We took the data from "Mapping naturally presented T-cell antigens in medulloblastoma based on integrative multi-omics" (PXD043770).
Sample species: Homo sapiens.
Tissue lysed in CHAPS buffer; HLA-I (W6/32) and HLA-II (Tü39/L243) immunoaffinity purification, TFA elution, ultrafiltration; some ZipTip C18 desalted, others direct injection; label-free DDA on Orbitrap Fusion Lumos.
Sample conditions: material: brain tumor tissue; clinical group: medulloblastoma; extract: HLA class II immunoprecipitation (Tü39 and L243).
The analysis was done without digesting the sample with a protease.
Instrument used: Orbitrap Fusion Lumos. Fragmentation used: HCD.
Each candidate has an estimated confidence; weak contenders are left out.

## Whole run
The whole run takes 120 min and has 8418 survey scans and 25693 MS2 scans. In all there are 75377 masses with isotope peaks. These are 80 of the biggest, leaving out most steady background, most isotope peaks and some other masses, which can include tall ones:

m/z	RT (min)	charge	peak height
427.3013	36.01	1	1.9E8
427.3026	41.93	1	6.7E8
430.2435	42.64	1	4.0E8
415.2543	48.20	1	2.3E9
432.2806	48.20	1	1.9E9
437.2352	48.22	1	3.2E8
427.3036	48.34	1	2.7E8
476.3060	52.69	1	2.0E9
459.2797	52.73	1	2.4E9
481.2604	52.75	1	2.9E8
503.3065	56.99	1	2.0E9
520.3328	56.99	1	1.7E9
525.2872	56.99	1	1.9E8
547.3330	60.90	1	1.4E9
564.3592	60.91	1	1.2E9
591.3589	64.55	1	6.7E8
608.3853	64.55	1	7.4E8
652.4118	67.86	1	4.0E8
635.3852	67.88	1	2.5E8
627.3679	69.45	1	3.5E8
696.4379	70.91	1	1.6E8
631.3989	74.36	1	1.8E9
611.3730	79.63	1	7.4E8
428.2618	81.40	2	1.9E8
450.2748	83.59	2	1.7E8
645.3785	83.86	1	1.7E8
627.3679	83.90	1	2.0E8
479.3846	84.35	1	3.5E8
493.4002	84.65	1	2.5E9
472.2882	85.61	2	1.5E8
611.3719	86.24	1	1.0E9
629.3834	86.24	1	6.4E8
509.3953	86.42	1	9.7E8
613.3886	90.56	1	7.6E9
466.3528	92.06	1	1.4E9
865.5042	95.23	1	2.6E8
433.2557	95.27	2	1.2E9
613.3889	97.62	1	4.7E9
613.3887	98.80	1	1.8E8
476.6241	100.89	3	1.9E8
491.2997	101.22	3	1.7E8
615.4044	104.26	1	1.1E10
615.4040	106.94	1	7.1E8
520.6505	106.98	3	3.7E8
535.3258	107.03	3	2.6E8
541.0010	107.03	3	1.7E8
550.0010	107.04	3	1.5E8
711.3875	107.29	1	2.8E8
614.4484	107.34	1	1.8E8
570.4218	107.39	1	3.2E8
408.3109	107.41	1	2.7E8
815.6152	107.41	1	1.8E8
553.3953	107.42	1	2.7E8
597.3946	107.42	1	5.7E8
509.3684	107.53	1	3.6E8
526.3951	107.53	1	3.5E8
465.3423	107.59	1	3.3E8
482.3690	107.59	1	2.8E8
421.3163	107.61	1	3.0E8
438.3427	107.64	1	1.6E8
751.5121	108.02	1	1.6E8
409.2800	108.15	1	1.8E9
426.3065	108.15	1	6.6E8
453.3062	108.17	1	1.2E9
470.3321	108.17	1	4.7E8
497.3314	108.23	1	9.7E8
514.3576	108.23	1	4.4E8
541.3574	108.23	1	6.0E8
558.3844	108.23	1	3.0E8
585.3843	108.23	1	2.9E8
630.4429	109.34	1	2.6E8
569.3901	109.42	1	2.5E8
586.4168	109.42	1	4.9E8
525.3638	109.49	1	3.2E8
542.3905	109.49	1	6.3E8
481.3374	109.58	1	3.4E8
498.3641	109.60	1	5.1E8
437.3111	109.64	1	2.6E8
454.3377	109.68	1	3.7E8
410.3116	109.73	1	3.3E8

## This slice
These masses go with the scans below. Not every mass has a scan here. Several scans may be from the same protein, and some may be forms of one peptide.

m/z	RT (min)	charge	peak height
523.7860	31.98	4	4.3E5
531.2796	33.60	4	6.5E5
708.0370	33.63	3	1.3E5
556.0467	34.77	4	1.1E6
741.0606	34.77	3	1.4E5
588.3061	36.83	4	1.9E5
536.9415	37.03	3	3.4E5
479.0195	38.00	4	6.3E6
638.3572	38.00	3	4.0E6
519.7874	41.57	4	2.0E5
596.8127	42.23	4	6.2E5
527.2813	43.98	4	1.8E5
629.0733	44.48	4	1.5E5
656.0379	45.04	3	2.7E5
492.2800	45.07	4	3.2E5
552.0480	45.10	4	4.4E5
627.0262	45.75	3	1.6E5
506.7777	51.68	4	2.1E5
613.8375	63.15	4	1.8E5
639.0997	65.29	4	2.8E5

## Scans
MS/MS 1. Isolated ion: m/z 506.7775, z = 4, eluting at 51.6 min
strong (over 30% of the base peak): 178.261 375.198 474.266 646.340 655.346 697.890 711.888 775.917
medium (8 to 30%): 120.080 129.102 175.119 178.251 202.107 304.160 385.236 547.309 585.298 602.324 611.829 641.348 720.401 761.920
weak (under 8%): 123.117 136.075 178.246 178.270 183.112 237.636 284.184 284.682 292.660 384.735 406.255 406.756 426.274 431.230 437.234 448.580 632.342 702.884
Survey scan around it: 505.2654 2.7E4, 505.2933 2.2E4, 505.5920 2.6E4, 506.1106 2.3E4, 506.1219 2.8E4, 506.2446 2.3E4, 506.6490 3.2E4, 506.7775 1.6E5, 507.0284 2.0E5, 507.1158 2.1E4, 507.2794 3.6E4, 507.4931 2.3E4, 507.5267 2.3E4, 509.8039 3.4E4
Likeliest peptide: (-17.03)-QAKLRRELDESLQVAER (prob. 0.99)
Source protein: Clusterin (CLU, P10909)
Assignments:
- y(1), 175.119
- y(4)(2+), 237.636
- y(5)-H2O(2+), 292.660
- y(2), 304.160
- y(3), 375.198
- b(11)(3+), 437.234
- y(4), 474.266
- b(9)(2+), 547.309
- y(5)-NH3, 585.298
- y(5), 602.324
- b(10)(2+), 611.829
- b(11)-H2O(2+), 646.340
- b(11)(2+), 655.346
- b(12)-H2O(2+), 702.884
- b(12)(2+), 711.888
- b(13)(2+), 775.917

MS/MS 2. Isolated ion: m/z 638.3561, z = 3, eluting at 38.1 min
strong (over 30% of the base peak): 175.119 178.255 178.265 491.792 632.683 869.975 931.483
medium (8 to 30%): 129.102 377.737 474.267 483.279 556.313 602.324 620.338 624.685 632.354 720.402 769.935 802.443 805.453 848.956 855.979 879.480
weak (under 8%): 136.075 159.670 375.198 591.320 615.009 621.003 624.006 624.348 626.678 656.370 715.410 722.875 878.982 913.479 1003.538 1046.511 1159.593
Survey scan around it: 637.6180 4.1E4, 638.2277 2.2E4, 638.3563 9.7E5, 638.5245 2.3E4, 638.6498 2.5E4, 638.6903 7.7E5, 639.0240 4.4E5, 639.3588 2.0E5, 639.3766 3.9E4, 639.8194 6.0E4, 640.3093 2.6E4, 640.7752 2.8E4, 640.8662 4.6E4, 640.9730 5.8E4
Against scan 1, this peptide measures about 111.03 Da lighter. The peaks in common include scan 1's y(1), y(3), y(4) and y(5). Moved by the same mass, divided by the ion's charge: that scan's b(9)(2+) to 491.792 (b(8)(2+) here), b(10)(2+) to 556.313 (b(9)(2+) here), b(12)(2+) to 656.370 (b(11)(2+) here), b(13)(2+) to 720.402 (b(12)(2+) here).
Likeliest peptide: AKLRRELDESLQVAER (prob. 0.99)
Source protein: Clusterin (CLU, P10909)
Assignments:
- y(1), 175.119
- y(3), 375.198
- b(6)(2+), 377.737
- y(4), 474.267
- b(8)-NH3(2+), 483.279
- b(8)(2+), 491.792
- b(9)(2+), 556.313
- b(10)-NH3(2+), 591.320
- y(5), 602.324
- parent-H2O(3+), 632.354
- parent-NH3(3+), 632.683
- b(11)(2+), 656.370
- y(6), 715.410
- b(12)(2+), 720.402
- y(12)(2+), 722.875
- b(13)(2+), 769.935
- y(7), 802.443
- b(14)(2+), 805.453
- y(14)-NH3(2+), 848.956
- b(15)(2+), 869.975
- y(8)-H2O, 913.479
- y(8), 931.483
- y(9), 1046.511
- y(10), 1159.593

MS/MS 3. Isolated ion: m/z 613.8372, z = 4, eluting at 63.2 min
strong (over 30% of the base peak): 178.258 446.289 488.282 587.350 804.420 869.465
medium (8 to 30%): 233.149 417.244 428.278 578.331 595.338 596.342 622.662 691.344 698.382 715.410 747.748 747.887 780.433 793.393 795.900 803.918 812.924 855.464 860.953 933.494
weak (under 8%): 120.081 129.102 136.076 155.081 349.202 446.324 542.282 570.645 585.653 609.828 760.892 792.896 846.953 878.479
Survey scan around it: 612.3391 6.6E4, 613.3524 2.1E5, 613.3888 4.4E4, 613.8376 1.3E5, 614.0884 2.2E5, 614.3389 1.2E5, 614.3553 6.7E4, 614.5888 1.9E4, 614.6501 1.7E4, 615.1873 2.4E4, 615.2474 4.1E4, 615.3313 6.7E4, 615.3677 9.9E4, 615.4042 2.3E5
Likeliest peptide: NPSQAKLRRELDESLQVAERL (prob. 0.90)
Source protein: Clusterin (CLU, P10909)
Assignments:
- y(6)-H2O(2+), 349.202
- y(3), 417.244
- y(4), 488.282
- b(14)(3+), 542.282
- y(5), 587.350
- b(16)(3+), 622.662
- y(6)-NH3, 698.382
- y(6), 715.410
- y(19)(3+), 747.748
- b(13)-NH3(2+), 760.892
- b(14)-H2O(2+), 803.918
- b(14)(2+), 812.924
- b(15)-NH3(2+), 860.953
- b(15)(2+), 869.465
- b(8)-NH3, 878.479
- b(16)(2+), 933.494

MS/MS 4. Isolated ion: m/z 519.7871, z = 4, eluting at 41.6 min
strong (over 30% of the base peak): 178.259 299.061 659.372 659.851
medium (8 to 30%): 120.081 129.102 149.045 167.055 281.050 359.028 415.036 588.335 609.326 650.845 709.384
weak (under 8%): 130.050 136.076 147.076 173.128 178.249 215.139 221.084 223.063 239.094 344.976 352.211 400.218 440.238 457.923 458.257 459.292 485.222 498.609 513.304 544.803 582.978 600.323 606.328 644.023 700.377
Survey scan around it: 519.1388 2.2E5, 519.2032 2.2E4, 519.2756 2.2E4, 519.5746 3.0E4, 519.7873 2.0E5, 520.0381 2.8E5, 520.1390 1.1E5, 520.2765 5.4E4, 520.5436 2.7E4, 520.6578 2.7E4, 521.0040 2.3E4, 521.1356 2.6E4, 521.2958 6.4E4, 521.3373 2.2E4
Likeliest peptide: VSRKNPKFMETVAEKALQ (prob. 0.90)
Source protein: Clusterin (CLU, P10909)
Assignments:
- Imm-F, 120.081
- y(1)-NH3, 130.050
- y(1), 147.076
- internal AEKA, 400.218
- b(11)(3+), 440.238
- y(4), 459.292
- b(9)(2+), 544.803
- y(5), 588.335
- b(10)-H2O(2+), 600.323
- b(16)(3+), 606.328
- b(10)(2+), 609.326
- b(17)(3+), 644.023
- b(11)-H2O(2+), 650.845
- y(6), 659.372
- b(11)(2+), 659.851
- b(12)-H2O(2+), 700.377
- b(12)(2+), 709.384

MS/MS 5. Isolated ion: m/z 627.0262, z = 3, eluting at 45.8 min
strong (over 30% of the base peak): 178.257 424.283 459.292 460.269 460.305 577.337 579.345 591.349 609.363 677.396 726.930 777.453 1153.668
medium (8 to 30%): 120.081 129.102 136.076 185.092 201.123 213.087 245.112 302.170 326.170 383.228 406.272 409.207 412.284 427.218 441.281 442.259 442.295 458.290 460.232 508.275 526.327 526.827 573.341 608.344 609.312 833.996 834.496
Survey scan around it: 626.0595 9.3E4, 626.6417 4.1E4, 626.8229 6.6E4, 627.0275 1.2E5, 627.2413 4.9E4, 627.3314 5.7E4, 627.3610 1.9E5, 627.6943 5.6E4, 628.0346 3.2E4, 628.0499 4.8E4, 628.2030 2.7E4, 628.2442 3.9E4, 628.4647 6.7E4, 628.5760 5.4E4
Likeliest peptide: DPITVTVPVEVSRKNPK (prob. 0.90)
Source protein: Clusterin (CLU, P10909)
Assignments:
- y(1)-H2O, 129.102
- a(2), 185.092
- b(2), 213.087
- internal TVT, 302.170
- b(3), 326.170
- b(4)-H2O, 409.207
- b(4), 427.218
- b(5)-H2O, 508.275
- y(10)(2+), 577.337
- y(12)(2+), 677.396
- y(13)(2+), 726.930
- y(14)(2+), 777.453
- y(15)(2+), 833.996
- y(15)(2+) 13C, 834.496
- y(10), 1153.668

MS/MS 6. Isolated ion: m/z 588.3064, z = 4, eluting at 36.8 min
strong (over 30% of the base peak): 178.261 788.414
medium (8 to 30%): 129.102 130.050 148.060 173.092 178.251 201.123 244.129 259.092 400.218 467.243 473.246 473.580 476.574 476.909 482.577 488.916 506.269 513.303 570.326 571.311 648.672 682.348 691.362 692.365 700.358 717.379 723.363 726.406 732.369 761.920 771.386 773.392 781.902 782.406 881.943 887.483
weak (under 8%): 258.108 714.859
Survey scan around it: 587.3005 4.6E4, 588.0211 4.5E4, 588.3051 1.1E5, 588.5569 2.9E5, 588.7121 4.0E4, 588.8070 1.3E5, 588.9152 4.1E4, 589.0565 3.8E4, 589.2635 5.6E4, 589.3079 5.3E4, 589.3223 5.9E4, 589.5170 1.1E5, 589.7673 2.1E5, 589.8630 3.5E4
Likeliest peptide: EVSRKNPKFM(+15.99)ETVAEKALQE (prob. 0.90)
Source protein: Clusterin (CLU, P10909)
Assignments:
- y(1)-H2O, 130.050
- y(1), 148.060
- a(2), 201.123
- y(2)-H2O, 258.108
- y(2)-NH3, 259.092
- internal AEKA, 400.218
- y(5)-H2O, 570.326
- y(5)-NH3, 571.311
- b(18)(3+), 692.365
- y(6), 717.379
- b(12)-H2O(2+), 723.363
- b(12)(2+), 732.369
- y(7)-NH3, 771.386
- b(13)-NH3(2+), 773.392
- b(13)(2+), 781.902
- b(13)(2+) 13C, 782.406
- y(7), 788.414
- b(15)(2+), 881.943
- y(8), 887.483

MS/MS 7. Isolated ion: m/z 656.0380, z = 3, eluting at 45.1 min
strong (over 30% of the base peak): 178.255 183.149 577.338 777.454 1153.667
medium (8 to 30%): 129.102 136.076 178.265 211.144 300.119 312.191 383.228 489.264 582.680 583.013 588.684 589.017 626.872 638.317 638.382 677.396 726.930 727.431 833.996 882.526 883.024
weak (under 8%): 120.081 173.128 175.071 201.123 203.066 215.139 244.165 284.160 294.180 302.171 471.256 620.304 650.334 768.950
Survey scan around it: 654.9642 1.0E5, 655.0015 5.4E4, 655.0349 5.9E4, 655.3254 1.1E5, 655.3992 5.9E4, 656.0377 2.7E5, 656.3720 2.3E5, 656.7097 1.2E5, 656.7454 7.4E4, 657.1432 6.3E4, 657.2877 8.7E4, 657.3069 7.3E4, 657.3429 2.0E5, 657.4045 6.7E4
Against scan 5, this peptide measures about 87.04 Da heavier. Recurring here: scan 5's y(10), y(10)(2+), y(12)(2+), y(13)(2+), y(14)(2+) and y(15)(2+). Shifted by that mass: scan 5's b(2) to 300.119 (b(3) here).
Likeliest peptide: SDPITVTVPVEVSRKNPK (prob. 0.90)
Source protein: Clusterin (CLU, P10909)
Assignments:
- y(1)-H2O, 129.102
- internal TV-CO, 173.128
- a(2), 175.071
- internal PI-CO, 183.149
- internal TV, 201.123
- b(2), 203.066
- internal PI, 211.144
- internal IT, 215.139
- y(2), 244.165
- internal TVT-H2O, 284.160
- internal PIT-H2O, 294.180
- b(3), 300.119
- internal TVT, 302.171
- internal PIT, 312.191
- y(10)(2+), 577.338
- y(16)(3+), 588.684
- y(16)(3+) 13C, 589.017
- y(11)(2+), 626.872
- y(12)(2+), 677.396
- y(13)(2+), 726.930
- y(13)(2+) 13C, 727.431
- y(14)(2+), 777.454
- y(15)(2+), 833.996
- y(16)(2+), 882.526
- y(16)(2+) 13C, 883.024
- y(10), 1153.667

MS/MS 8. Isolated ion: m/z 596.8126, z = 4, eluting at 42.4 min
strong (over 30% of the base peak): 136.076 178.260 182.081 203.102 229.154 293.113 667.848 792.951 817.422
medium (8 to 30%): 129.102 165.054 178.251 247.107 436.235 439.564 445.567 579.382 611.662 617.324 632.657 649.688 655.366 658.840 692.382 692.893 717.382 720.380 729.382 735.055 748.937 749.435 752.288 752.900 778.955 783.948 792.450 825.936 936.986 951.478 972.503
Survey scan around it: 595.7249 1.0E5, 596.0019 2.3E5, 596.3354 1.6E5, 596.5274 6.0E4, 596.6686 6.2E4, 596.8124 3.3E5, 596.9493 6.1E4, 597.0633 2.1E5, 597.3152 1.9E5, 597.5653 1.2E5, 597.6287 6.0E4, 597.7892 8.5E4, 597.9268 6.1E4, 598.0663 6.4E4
Likeliest peptide: VSRKNPKFM(+15.99)ETVAEKALQEY (prob. 0.90)
Source protein: Clusterin (CLU, P10909)
Assignments:
- Imm-Y, 136.076
- y(1), 182.081
- y(2)-H2O, 293.113
- b(11)(3+), 445.567
- b(16)(3+), 611.662
- b(10)(2+), 617.324
- b(11)-H2O(2+), 658.840
- b(11)(2+), 667.848
- b(12)(2+), 717.382
- b(19)(3+), 735.055
- b(13)(2+), 752.900
- b(14)(2+), 817.422
- y(8), 951.478

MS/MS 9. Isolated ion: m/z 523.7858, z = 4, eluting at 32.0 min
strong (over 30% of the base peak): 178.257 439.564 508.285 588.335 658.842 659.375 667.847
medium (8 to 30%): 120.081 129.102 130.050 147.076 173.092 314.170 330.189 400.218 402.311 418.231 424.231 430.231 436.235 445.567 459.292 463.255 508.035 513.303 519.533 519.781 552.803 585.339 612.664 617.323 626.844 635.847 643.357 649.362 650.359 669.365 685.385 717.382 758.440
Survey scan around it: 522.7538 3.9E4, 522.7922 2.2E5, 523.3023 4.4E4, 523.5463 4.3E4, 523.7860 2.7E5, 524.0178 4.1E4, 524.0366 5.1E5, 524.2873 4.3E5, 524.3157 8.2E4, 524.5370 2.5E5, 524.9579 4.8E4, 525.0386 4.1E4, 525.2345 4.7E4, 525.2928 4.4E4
Compared with scan 4, the neutral mass is about 15.99 Da heavier. Recurring here: that scan's y(1), y(4), y(5) and y(6). Moved by the same mass, divided by the ion's charge: that scan's b(9)(2+) to 552.803, b(10)(2+) to 617.323, b(11)(2+) to 667.847, b(11)(3+) to 445.567, b(12)(2+) to 717.382.
Likeliest peptide: VSRKNPKFM(+15.99)ETVAEKALQ (prob. 0.90)
Source protein: Clusterin (CLU, P10909)
Assignments:
- Imm-F, 120.081
- y(1)-NH3, 130.050
- y(1), 147.076
- y(3)-NH3, 314.170
- y(6)(2+), 330.189
- internal AEKA, 400.218
- b(11)(3+), 445.567
- y(4), 459.292
- parent-NH3(4+), 519.533
- parent-NH3(4+) 13C, 519.781
- b(9)(2+), 552.803
- y(5), 588.335
- b(10)(2+), 617.323
- b(11)-H2O(2+), 658.842
- y(6), 659.375
- b(11)(2+), 667.847
- b(12)(2+), 717.382
- y(7), 758.440

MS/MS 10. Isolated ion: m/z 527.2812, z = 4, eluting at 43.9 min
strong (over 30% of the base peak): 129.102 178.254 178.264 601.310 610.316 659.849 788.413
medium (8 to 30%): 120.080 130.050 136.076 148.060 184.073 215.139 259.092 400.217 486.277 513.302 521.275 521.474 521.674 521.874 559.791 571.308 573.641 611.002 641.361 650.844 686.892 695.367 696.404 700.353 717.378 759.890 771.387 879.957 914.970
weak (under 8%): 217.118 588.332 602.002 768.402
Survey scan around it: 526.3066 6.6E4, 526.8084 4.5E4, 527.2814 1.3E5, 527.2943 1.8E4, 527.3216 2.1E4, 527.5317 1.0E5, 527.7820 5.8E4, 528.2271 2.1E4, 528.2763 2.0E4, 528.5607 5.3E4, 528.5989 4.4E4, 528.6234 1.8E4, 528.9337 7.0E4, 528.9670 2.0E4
Compared with scan 6, this peptide measures about 244.10 Da lighter. Shared peaks include that scan's y(1), y(6) and y(7). Shifted by that mass, divided by the ion's charge: that scan's b(12)(2+) to 610.316 (b(10)(2+) here), b(13)(2+) to 659.849 (b(11)(2+) here), b(15)(2+) to 759.890 (b(13)(2+) here), b(18)(3+) to 611.002 (b(16)(3+) here).
Likeliest peptide: SRKNPKFMETVAEKALQE (prob. 0.90)
Source protein: Clusterin (CLU, P10909)
Assignments:
- Imm-F, 120.080
- y(1)-H2O, 130.050
- y(1), 148.060
- y(2)-NH3, 259.092
- internal AEKA, 400.217
- b(4), 486.277
- b(9)(2+), 559.791
- y(5)-NH3, 571.308
- y(5), 588.332
- b(10)-H2O(2+), 601.310
- b(10)(2+), 610.316
- b(16)(3+), 611.002
- b(11)-H2O(2+), 650.844
- b(11)(2+), 659.849
- b(12)(2+), 695.367
- y(6)-NH3, 700.353
- y(6), 717.378
- b(13)(2+), 759.890
- y(7)-NH3, 771.387
- y(7), 788.413

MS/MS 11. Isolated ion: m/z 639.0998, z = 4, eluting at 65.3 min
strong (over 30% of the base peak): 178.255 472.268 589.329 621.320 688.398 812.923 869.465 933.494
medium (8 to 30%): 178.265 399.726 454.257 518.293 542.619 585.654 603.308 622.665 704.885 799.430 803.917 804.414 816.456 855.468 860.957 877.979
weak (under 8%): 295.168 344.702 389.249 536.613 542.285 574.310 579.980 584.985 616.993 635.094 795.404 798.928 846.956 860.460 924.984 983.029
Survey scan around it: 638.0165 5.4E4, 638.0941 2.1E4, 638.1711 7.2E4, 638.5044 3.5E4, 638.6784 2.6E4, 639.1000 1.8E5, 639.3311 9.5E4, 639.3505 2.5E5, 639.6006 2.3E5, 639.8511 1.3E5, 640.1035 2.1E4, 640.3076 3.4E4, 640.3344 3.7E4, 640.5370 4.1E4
Compared with scan 3, the neutral mass is about 101.05 Da heavier. Recurring here: scan 3's b(14)(2+), b(14)(3+), b(15)(2+), b(16)(2+) and b(16)(3+). Moved by the same mass: scan 3's y(3) to 518.293 (y(4) here), y(4) to 589.329 (y(5) here), y(5) to 688.398 (y(6) here), y(6) to 816.456 (y(7) here).
Likeliest peptide: NPSQAKLRRELDESLQVAERLT (prob. 0.90)
Source protein: Clusterin (CLU, P10909)
Assignments:
- y(5)(2+), 295.168
- y(6)(2+), 344.702
- y(3), 389.249
- y(7)-H2O(2+), 399.726
- y(4), 518.293
- b(14)(3+), 542.285
- b(14)(3+) 13C, 542.619
- b(15)(3+), 579.980
- y(5), 589.329
- b(16)(3+), 622.665
- y(6), 688.398
- b(12)(2+), 704.885
- y(7)-NH3, 799.430
- b(14)-H2O(2+), 803.917
- b(14)-NH3(2+), 804.414
- b(14)(2+), 812.923
- y(7), 816.456
- b(15)-H2O(2+), 860.460
- b(15)-NH3(2+), 860.957
- b(15)(2+), 869.465
- b(16)-NH3(2+), 924.984
- b(16)(2+), 933.494
- b(17)(2+), 983.029

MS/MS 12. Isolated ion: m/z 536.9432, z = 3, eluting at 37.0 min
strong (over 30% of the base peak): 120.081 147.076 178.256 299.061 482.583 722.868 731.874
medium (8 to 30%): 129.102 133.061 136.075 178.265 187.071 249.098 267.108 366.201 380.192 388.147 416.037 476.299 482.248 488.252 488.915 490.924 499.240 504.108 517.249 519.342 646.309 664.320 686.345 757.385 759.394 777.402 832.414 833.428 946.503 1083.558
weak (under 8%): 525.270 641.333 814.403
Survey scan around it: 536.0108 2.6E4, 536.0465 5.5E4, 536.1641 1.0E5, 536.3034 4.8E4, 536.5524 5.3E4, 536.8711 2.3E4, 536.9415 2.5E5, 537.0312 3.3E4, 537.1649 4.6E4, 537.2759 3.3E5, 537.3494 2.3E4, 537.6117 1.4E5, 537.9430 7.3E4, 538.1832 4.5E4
Likeliest peptide: EHIHFIGKIQGSDAG (prob. 0.90)
Source protein: Ectonucleoside triphosphate diphosphohydrolase 1 (ENTPD1, P49961)
Assignments:
- Imm-F, 120.081
- y(2), 147.076
- internal DA, 187.071
- b(2)-H2O, 249.098
- b(2), 267.108
- b(3), 380.192
- y(5)-H2O, 388.147
- b(4)-H2O, 499.240
- b(4), 517.249
- b(5)-H2O, 646.309
- b(5), 664.320
- b(13)-H2O(2+), 722.868
- b(13)(2+), 731.874
- y(8)-H2O, 757.385
- b(6)-H2O, 759.394
- b(6), 777.402
- y(9)-H2O, 814.403
- y(9), 832.414

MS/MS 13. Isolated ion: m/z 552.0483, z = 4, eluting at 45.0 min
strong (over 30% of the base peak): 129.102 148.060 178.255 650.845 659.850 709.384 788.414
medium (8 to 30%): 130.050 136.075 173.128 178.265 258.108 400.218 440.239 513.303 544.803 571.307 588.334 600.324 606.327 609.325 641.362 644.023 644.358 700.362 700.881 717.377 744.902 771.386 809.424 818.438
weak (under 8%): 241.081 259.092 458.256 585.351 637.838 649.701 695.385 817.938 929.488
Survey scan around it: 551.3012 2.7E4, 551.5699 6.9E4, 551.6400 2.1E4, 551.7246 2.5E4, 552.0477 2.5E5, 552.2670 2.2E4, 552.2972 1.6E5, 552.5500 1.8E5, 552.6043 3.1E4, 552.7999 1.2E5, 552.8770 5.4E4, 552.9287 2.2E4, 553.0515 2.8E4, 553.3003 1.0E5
Against scan 10, the neutral mass is about 99.07 Da heavier. Shared peaks include that scan's y(1), y(5), y(6) and y(7). Shifted by that mass, divided by the ion's charge: that scan's b(4) to 585.351 (b(5) here), b(9)(2+) to 609.325 (b(10)(2+) here), b(10)(2+) to 659.850 (b(11)(2+) here), b(11)(2+) to 709.384 (b(12)(2+) here), b(12)(2+) to 744.902 (b(13)(2+) here).
Likeliest peptide: VSRKNPKFMETVAEKALQE (prob. 0.99)
Source protein: Clusterin (CLU, P10909)
Assignments:
- y(1)-H2O, 130.050
- y(1), 148.060
- y(2)-H2O, 258.108
- y(2)-NH3, 259.092
- internal AEKA, 400.218
- b(11)(3+), 440.239
- b(9)(2+), 544.803
- y(5)-NH3, 571.307
- b(5), 585.351
- y(5), 588.334
- b(10)-H2O(2+), 600.324
- b(16)(3+), 606.327
- b(10)(2+), 609.325
- b(17)(3+), 644.023
- b(17)(3+) 13C, 644.358
- b(11)-H2O(2+), 650.845
- b(11)(2+), 659.850
- b(12)(2+), 709.384
- y(6), 717.377
- b(13)(2+), 744.902
- y(7)-NH3, 771.386
- y(7), 788.414
- b(14)(2+), 809.424

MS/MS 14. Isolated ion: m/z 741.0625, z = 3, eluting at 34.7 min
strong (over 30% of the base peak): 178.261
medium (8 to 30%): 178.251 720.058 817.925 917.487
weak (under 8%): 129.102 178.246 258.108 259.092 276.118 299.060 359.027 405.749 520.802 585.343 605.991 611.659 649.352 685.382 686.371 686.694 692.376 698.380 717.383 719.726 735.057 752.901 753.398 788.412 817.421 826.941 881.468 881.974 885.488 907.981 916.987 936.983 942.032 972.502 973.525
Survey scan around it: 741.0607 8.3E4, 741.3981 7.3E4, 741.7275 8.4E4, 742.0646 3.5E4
Against scan 13, this peptide measures about 16.00 Da heavier. Recurring here: scan 13's b(5), y(6) and y(7). Shifted by that mass, divided by the ion's charge: that scan's b(13)(2+) to 752.901, b(14)(2+) to 817.421.
Likeliest peptide: VSRKNPKFM(+15.99)ETVAEKALQE (prob. 0.90)
Source protein: Clusterin (CLU, P10909)
Assignments:
- y(2)-H2O, 258.108
- y(2)-NH3, 259.092
- y(2), 276.118
- b(7)(2+), 405.749
- b(5), 585.343
- y(6), 717.383
- parent-CH4SO(3+), 719.726
- parent-CH4SO(3+) 13C, 720.058
- parent-H2O(3+), 735.057
- b(13)(2+), 752.901
- b(13)(2+) 13C, 753.398
- y(7), 788.412
- b(14)(2+), 817.421
- b(14)(2+) 13C, 817.925
- b(15)(2+), 881.468
- b(15)(2+) 13C, 881.974
- b(16)-H2O(2+), 907.981
- b(16)(2+), 916.987
- b(16)(2+) 13C, 917.487
- b(17)(2+), 973.525

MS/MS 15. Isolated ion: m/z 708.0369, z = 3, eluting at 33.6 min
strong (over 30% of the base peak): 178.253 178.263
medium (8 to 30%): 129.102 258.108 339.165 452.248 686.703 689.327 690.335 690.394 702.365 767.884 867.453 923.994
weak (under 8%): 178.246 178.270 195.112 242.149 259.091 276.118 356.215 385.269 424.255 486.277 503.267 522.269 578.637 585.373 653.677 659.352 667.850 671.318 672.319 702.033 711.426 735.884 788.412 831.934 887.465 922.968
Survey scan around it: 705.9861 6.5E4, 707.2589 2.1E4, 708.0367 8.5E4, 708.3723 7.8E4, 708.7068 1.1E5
Against scan 10, the neutral mass is about 15.99 Da heavier. The peaks in common include scan 10's b(4) and y(7). Moved by the same mass, divided by the ion's charge: scan 10's b(11)(2+) to 667.850, b(13)(2+) to 767.884.
Likeliest peptide: SRKNPKFM(+15.99)ETVAEKALQE (prob. 0.90)
Source protein: Clusterin (CLU, P10909)
Assignments:
- y(2)-H2O, 258.108
- y(2)-NH3, 259.091
- y(2), 276.118
- b(6)(2+), 356.215
- b(4), 486.277
- b(8)(2+), 503.267
- b(11)(2+), 667.850
- parent-CH4SO(3+), 686.703
- parent-H2O(3+), 702.033
- parent-NH3(3+), 702.365
- b(6), 711.426
- b(13)(2+), 767.884
- y(7), 788.412
- b(14)(2+), 831.934
- b(15)(2+), 867.453
- b(16)(2+), 923.994

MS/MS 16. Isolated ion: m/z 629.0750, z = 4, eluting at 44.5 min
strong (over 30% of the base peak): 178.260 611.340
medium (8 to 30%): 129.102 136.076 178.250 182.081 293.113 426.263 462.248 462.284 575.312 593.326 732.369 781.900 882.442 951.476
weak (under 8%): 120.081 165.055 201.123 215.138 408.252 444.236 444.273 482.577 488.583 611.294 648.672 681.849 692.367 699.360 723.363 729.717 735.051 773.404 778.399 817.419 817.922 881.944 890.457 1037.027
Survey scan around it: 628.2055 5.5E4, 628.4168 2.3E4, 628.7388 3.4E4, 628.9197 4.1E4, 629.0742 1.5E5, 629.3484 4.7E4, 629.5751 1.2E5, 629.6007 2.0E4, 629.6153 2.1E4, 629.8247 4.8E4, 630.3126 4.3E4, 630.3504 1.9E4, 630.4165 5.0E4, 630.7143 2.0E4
Against scan 8, the neutral mass is about 129.05 Da heavier. Shared peaks include scan 8's y(1) and y(8). Shifted by that mass, divided by the ion's charge: that scan's b(10)(2+) to 681.849 (b(11)(2+) here), b(11)(2+) to 732.369 (b(12)(2+) here), b(11)(3+) to 488.583 (b(12)(3+) here), b(12)(2+) to 781.900 (b(13)(2+) here), b(13)(2+) to 817.419 (b(14)(2+) here).
Likeliest peptide: EVSRKNPKFM(+15.99)ETVAEKALQEY (prob. 0.90)
Source protein: Clusterin (CLU, P10909)
Assignments:
- Imm-F, 120.081
- Imm-Y, 136.076
- y(1), 182.081
- a(2), 201.123
- y(2)-H2O, 293.113
- b(12)(3+), 488.583
- b(11)(2+), 681.849
- b(18)(3+), 692.367
- b(12)-H2O(2+), 723.363
- b(12)(2+), 732.369
- b(19)(3+), 735.051
- b(13)(2+), 781.900
- b(14)(2+), 817.419
- b(14)(2+) 13C, 817.922
- b(15)(2+), 881.944
- b(15)(2+) 13C, 882.442
- y(8), 951.476

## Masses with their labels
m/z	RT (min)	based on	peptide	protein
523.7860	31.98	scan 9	VSRKNPKFM(+15.99)ETVAEKALQ	CLU
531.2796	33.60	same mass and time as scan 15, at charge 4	SRKNPKFM(+15.99)ETVAEKALQE	CLU
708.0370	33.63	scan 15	SRKNPKFM(+15.99)ETVAEKALQE	CLU
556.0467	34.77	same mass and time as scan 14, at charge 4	VSRKNPKFM(+15.99)ETVAEKALQE	CLU
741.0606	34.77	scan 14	VSRKNPKFM(+15.99)ETVAEKALQE	CLU
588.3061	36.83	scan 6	EVSRKNPKFM(+15.99)ETVAEKALQE	CLU
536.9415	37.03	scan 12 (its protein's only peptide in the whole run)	EHIHFIGKIQGSDAG	ENTPD1 (rests on one peptide)
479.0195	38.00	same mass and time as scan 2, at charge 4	AKLRRELDESLQVAER	CLU
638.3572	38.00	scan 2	AKLRRELDESLQVAER	CLU
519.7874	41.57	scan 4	VSRKNPKFMETVAEKALQ	CLU
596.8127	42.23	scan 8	VSRKNPKFM(+15.99)ETVAEKALQEY	CLU
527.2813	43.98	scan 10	SRKNPKFMETVAEKALQE	CLU
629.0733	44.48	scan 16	EVSRKNPKFM(+15.99)ETVAEKALQEY	CLU
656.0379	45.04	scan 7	SDPITVTVPVEVSRKNPK	CLU
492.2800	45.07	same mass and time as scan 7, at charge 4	SDPITVTVPVEVSRKNPK	CLU
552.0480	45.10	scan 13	VSRKNPKFMETVAEKALQE	CLU
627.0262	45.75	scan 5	DPITVTVPVEVSRKNPK	CLU
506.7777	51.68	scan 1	(-17.03)-QAKLRRELDESLQVAER	CLU
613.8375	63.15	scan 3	NPSQAKLRRELDESLQVAERL	CLU
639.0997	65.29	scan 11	NPSQAKLRRELDESLQVAERLT	CLU

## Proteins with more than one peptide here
- Scans 1, 2, 3, 4, 5, 6, 7, 8, 9, 10, 11, 13, 14, 15 and 16: 12 peptides of Clusterin (CLU, P10909). These scans cover residues 317-338 and 412-442 of its 449 residues.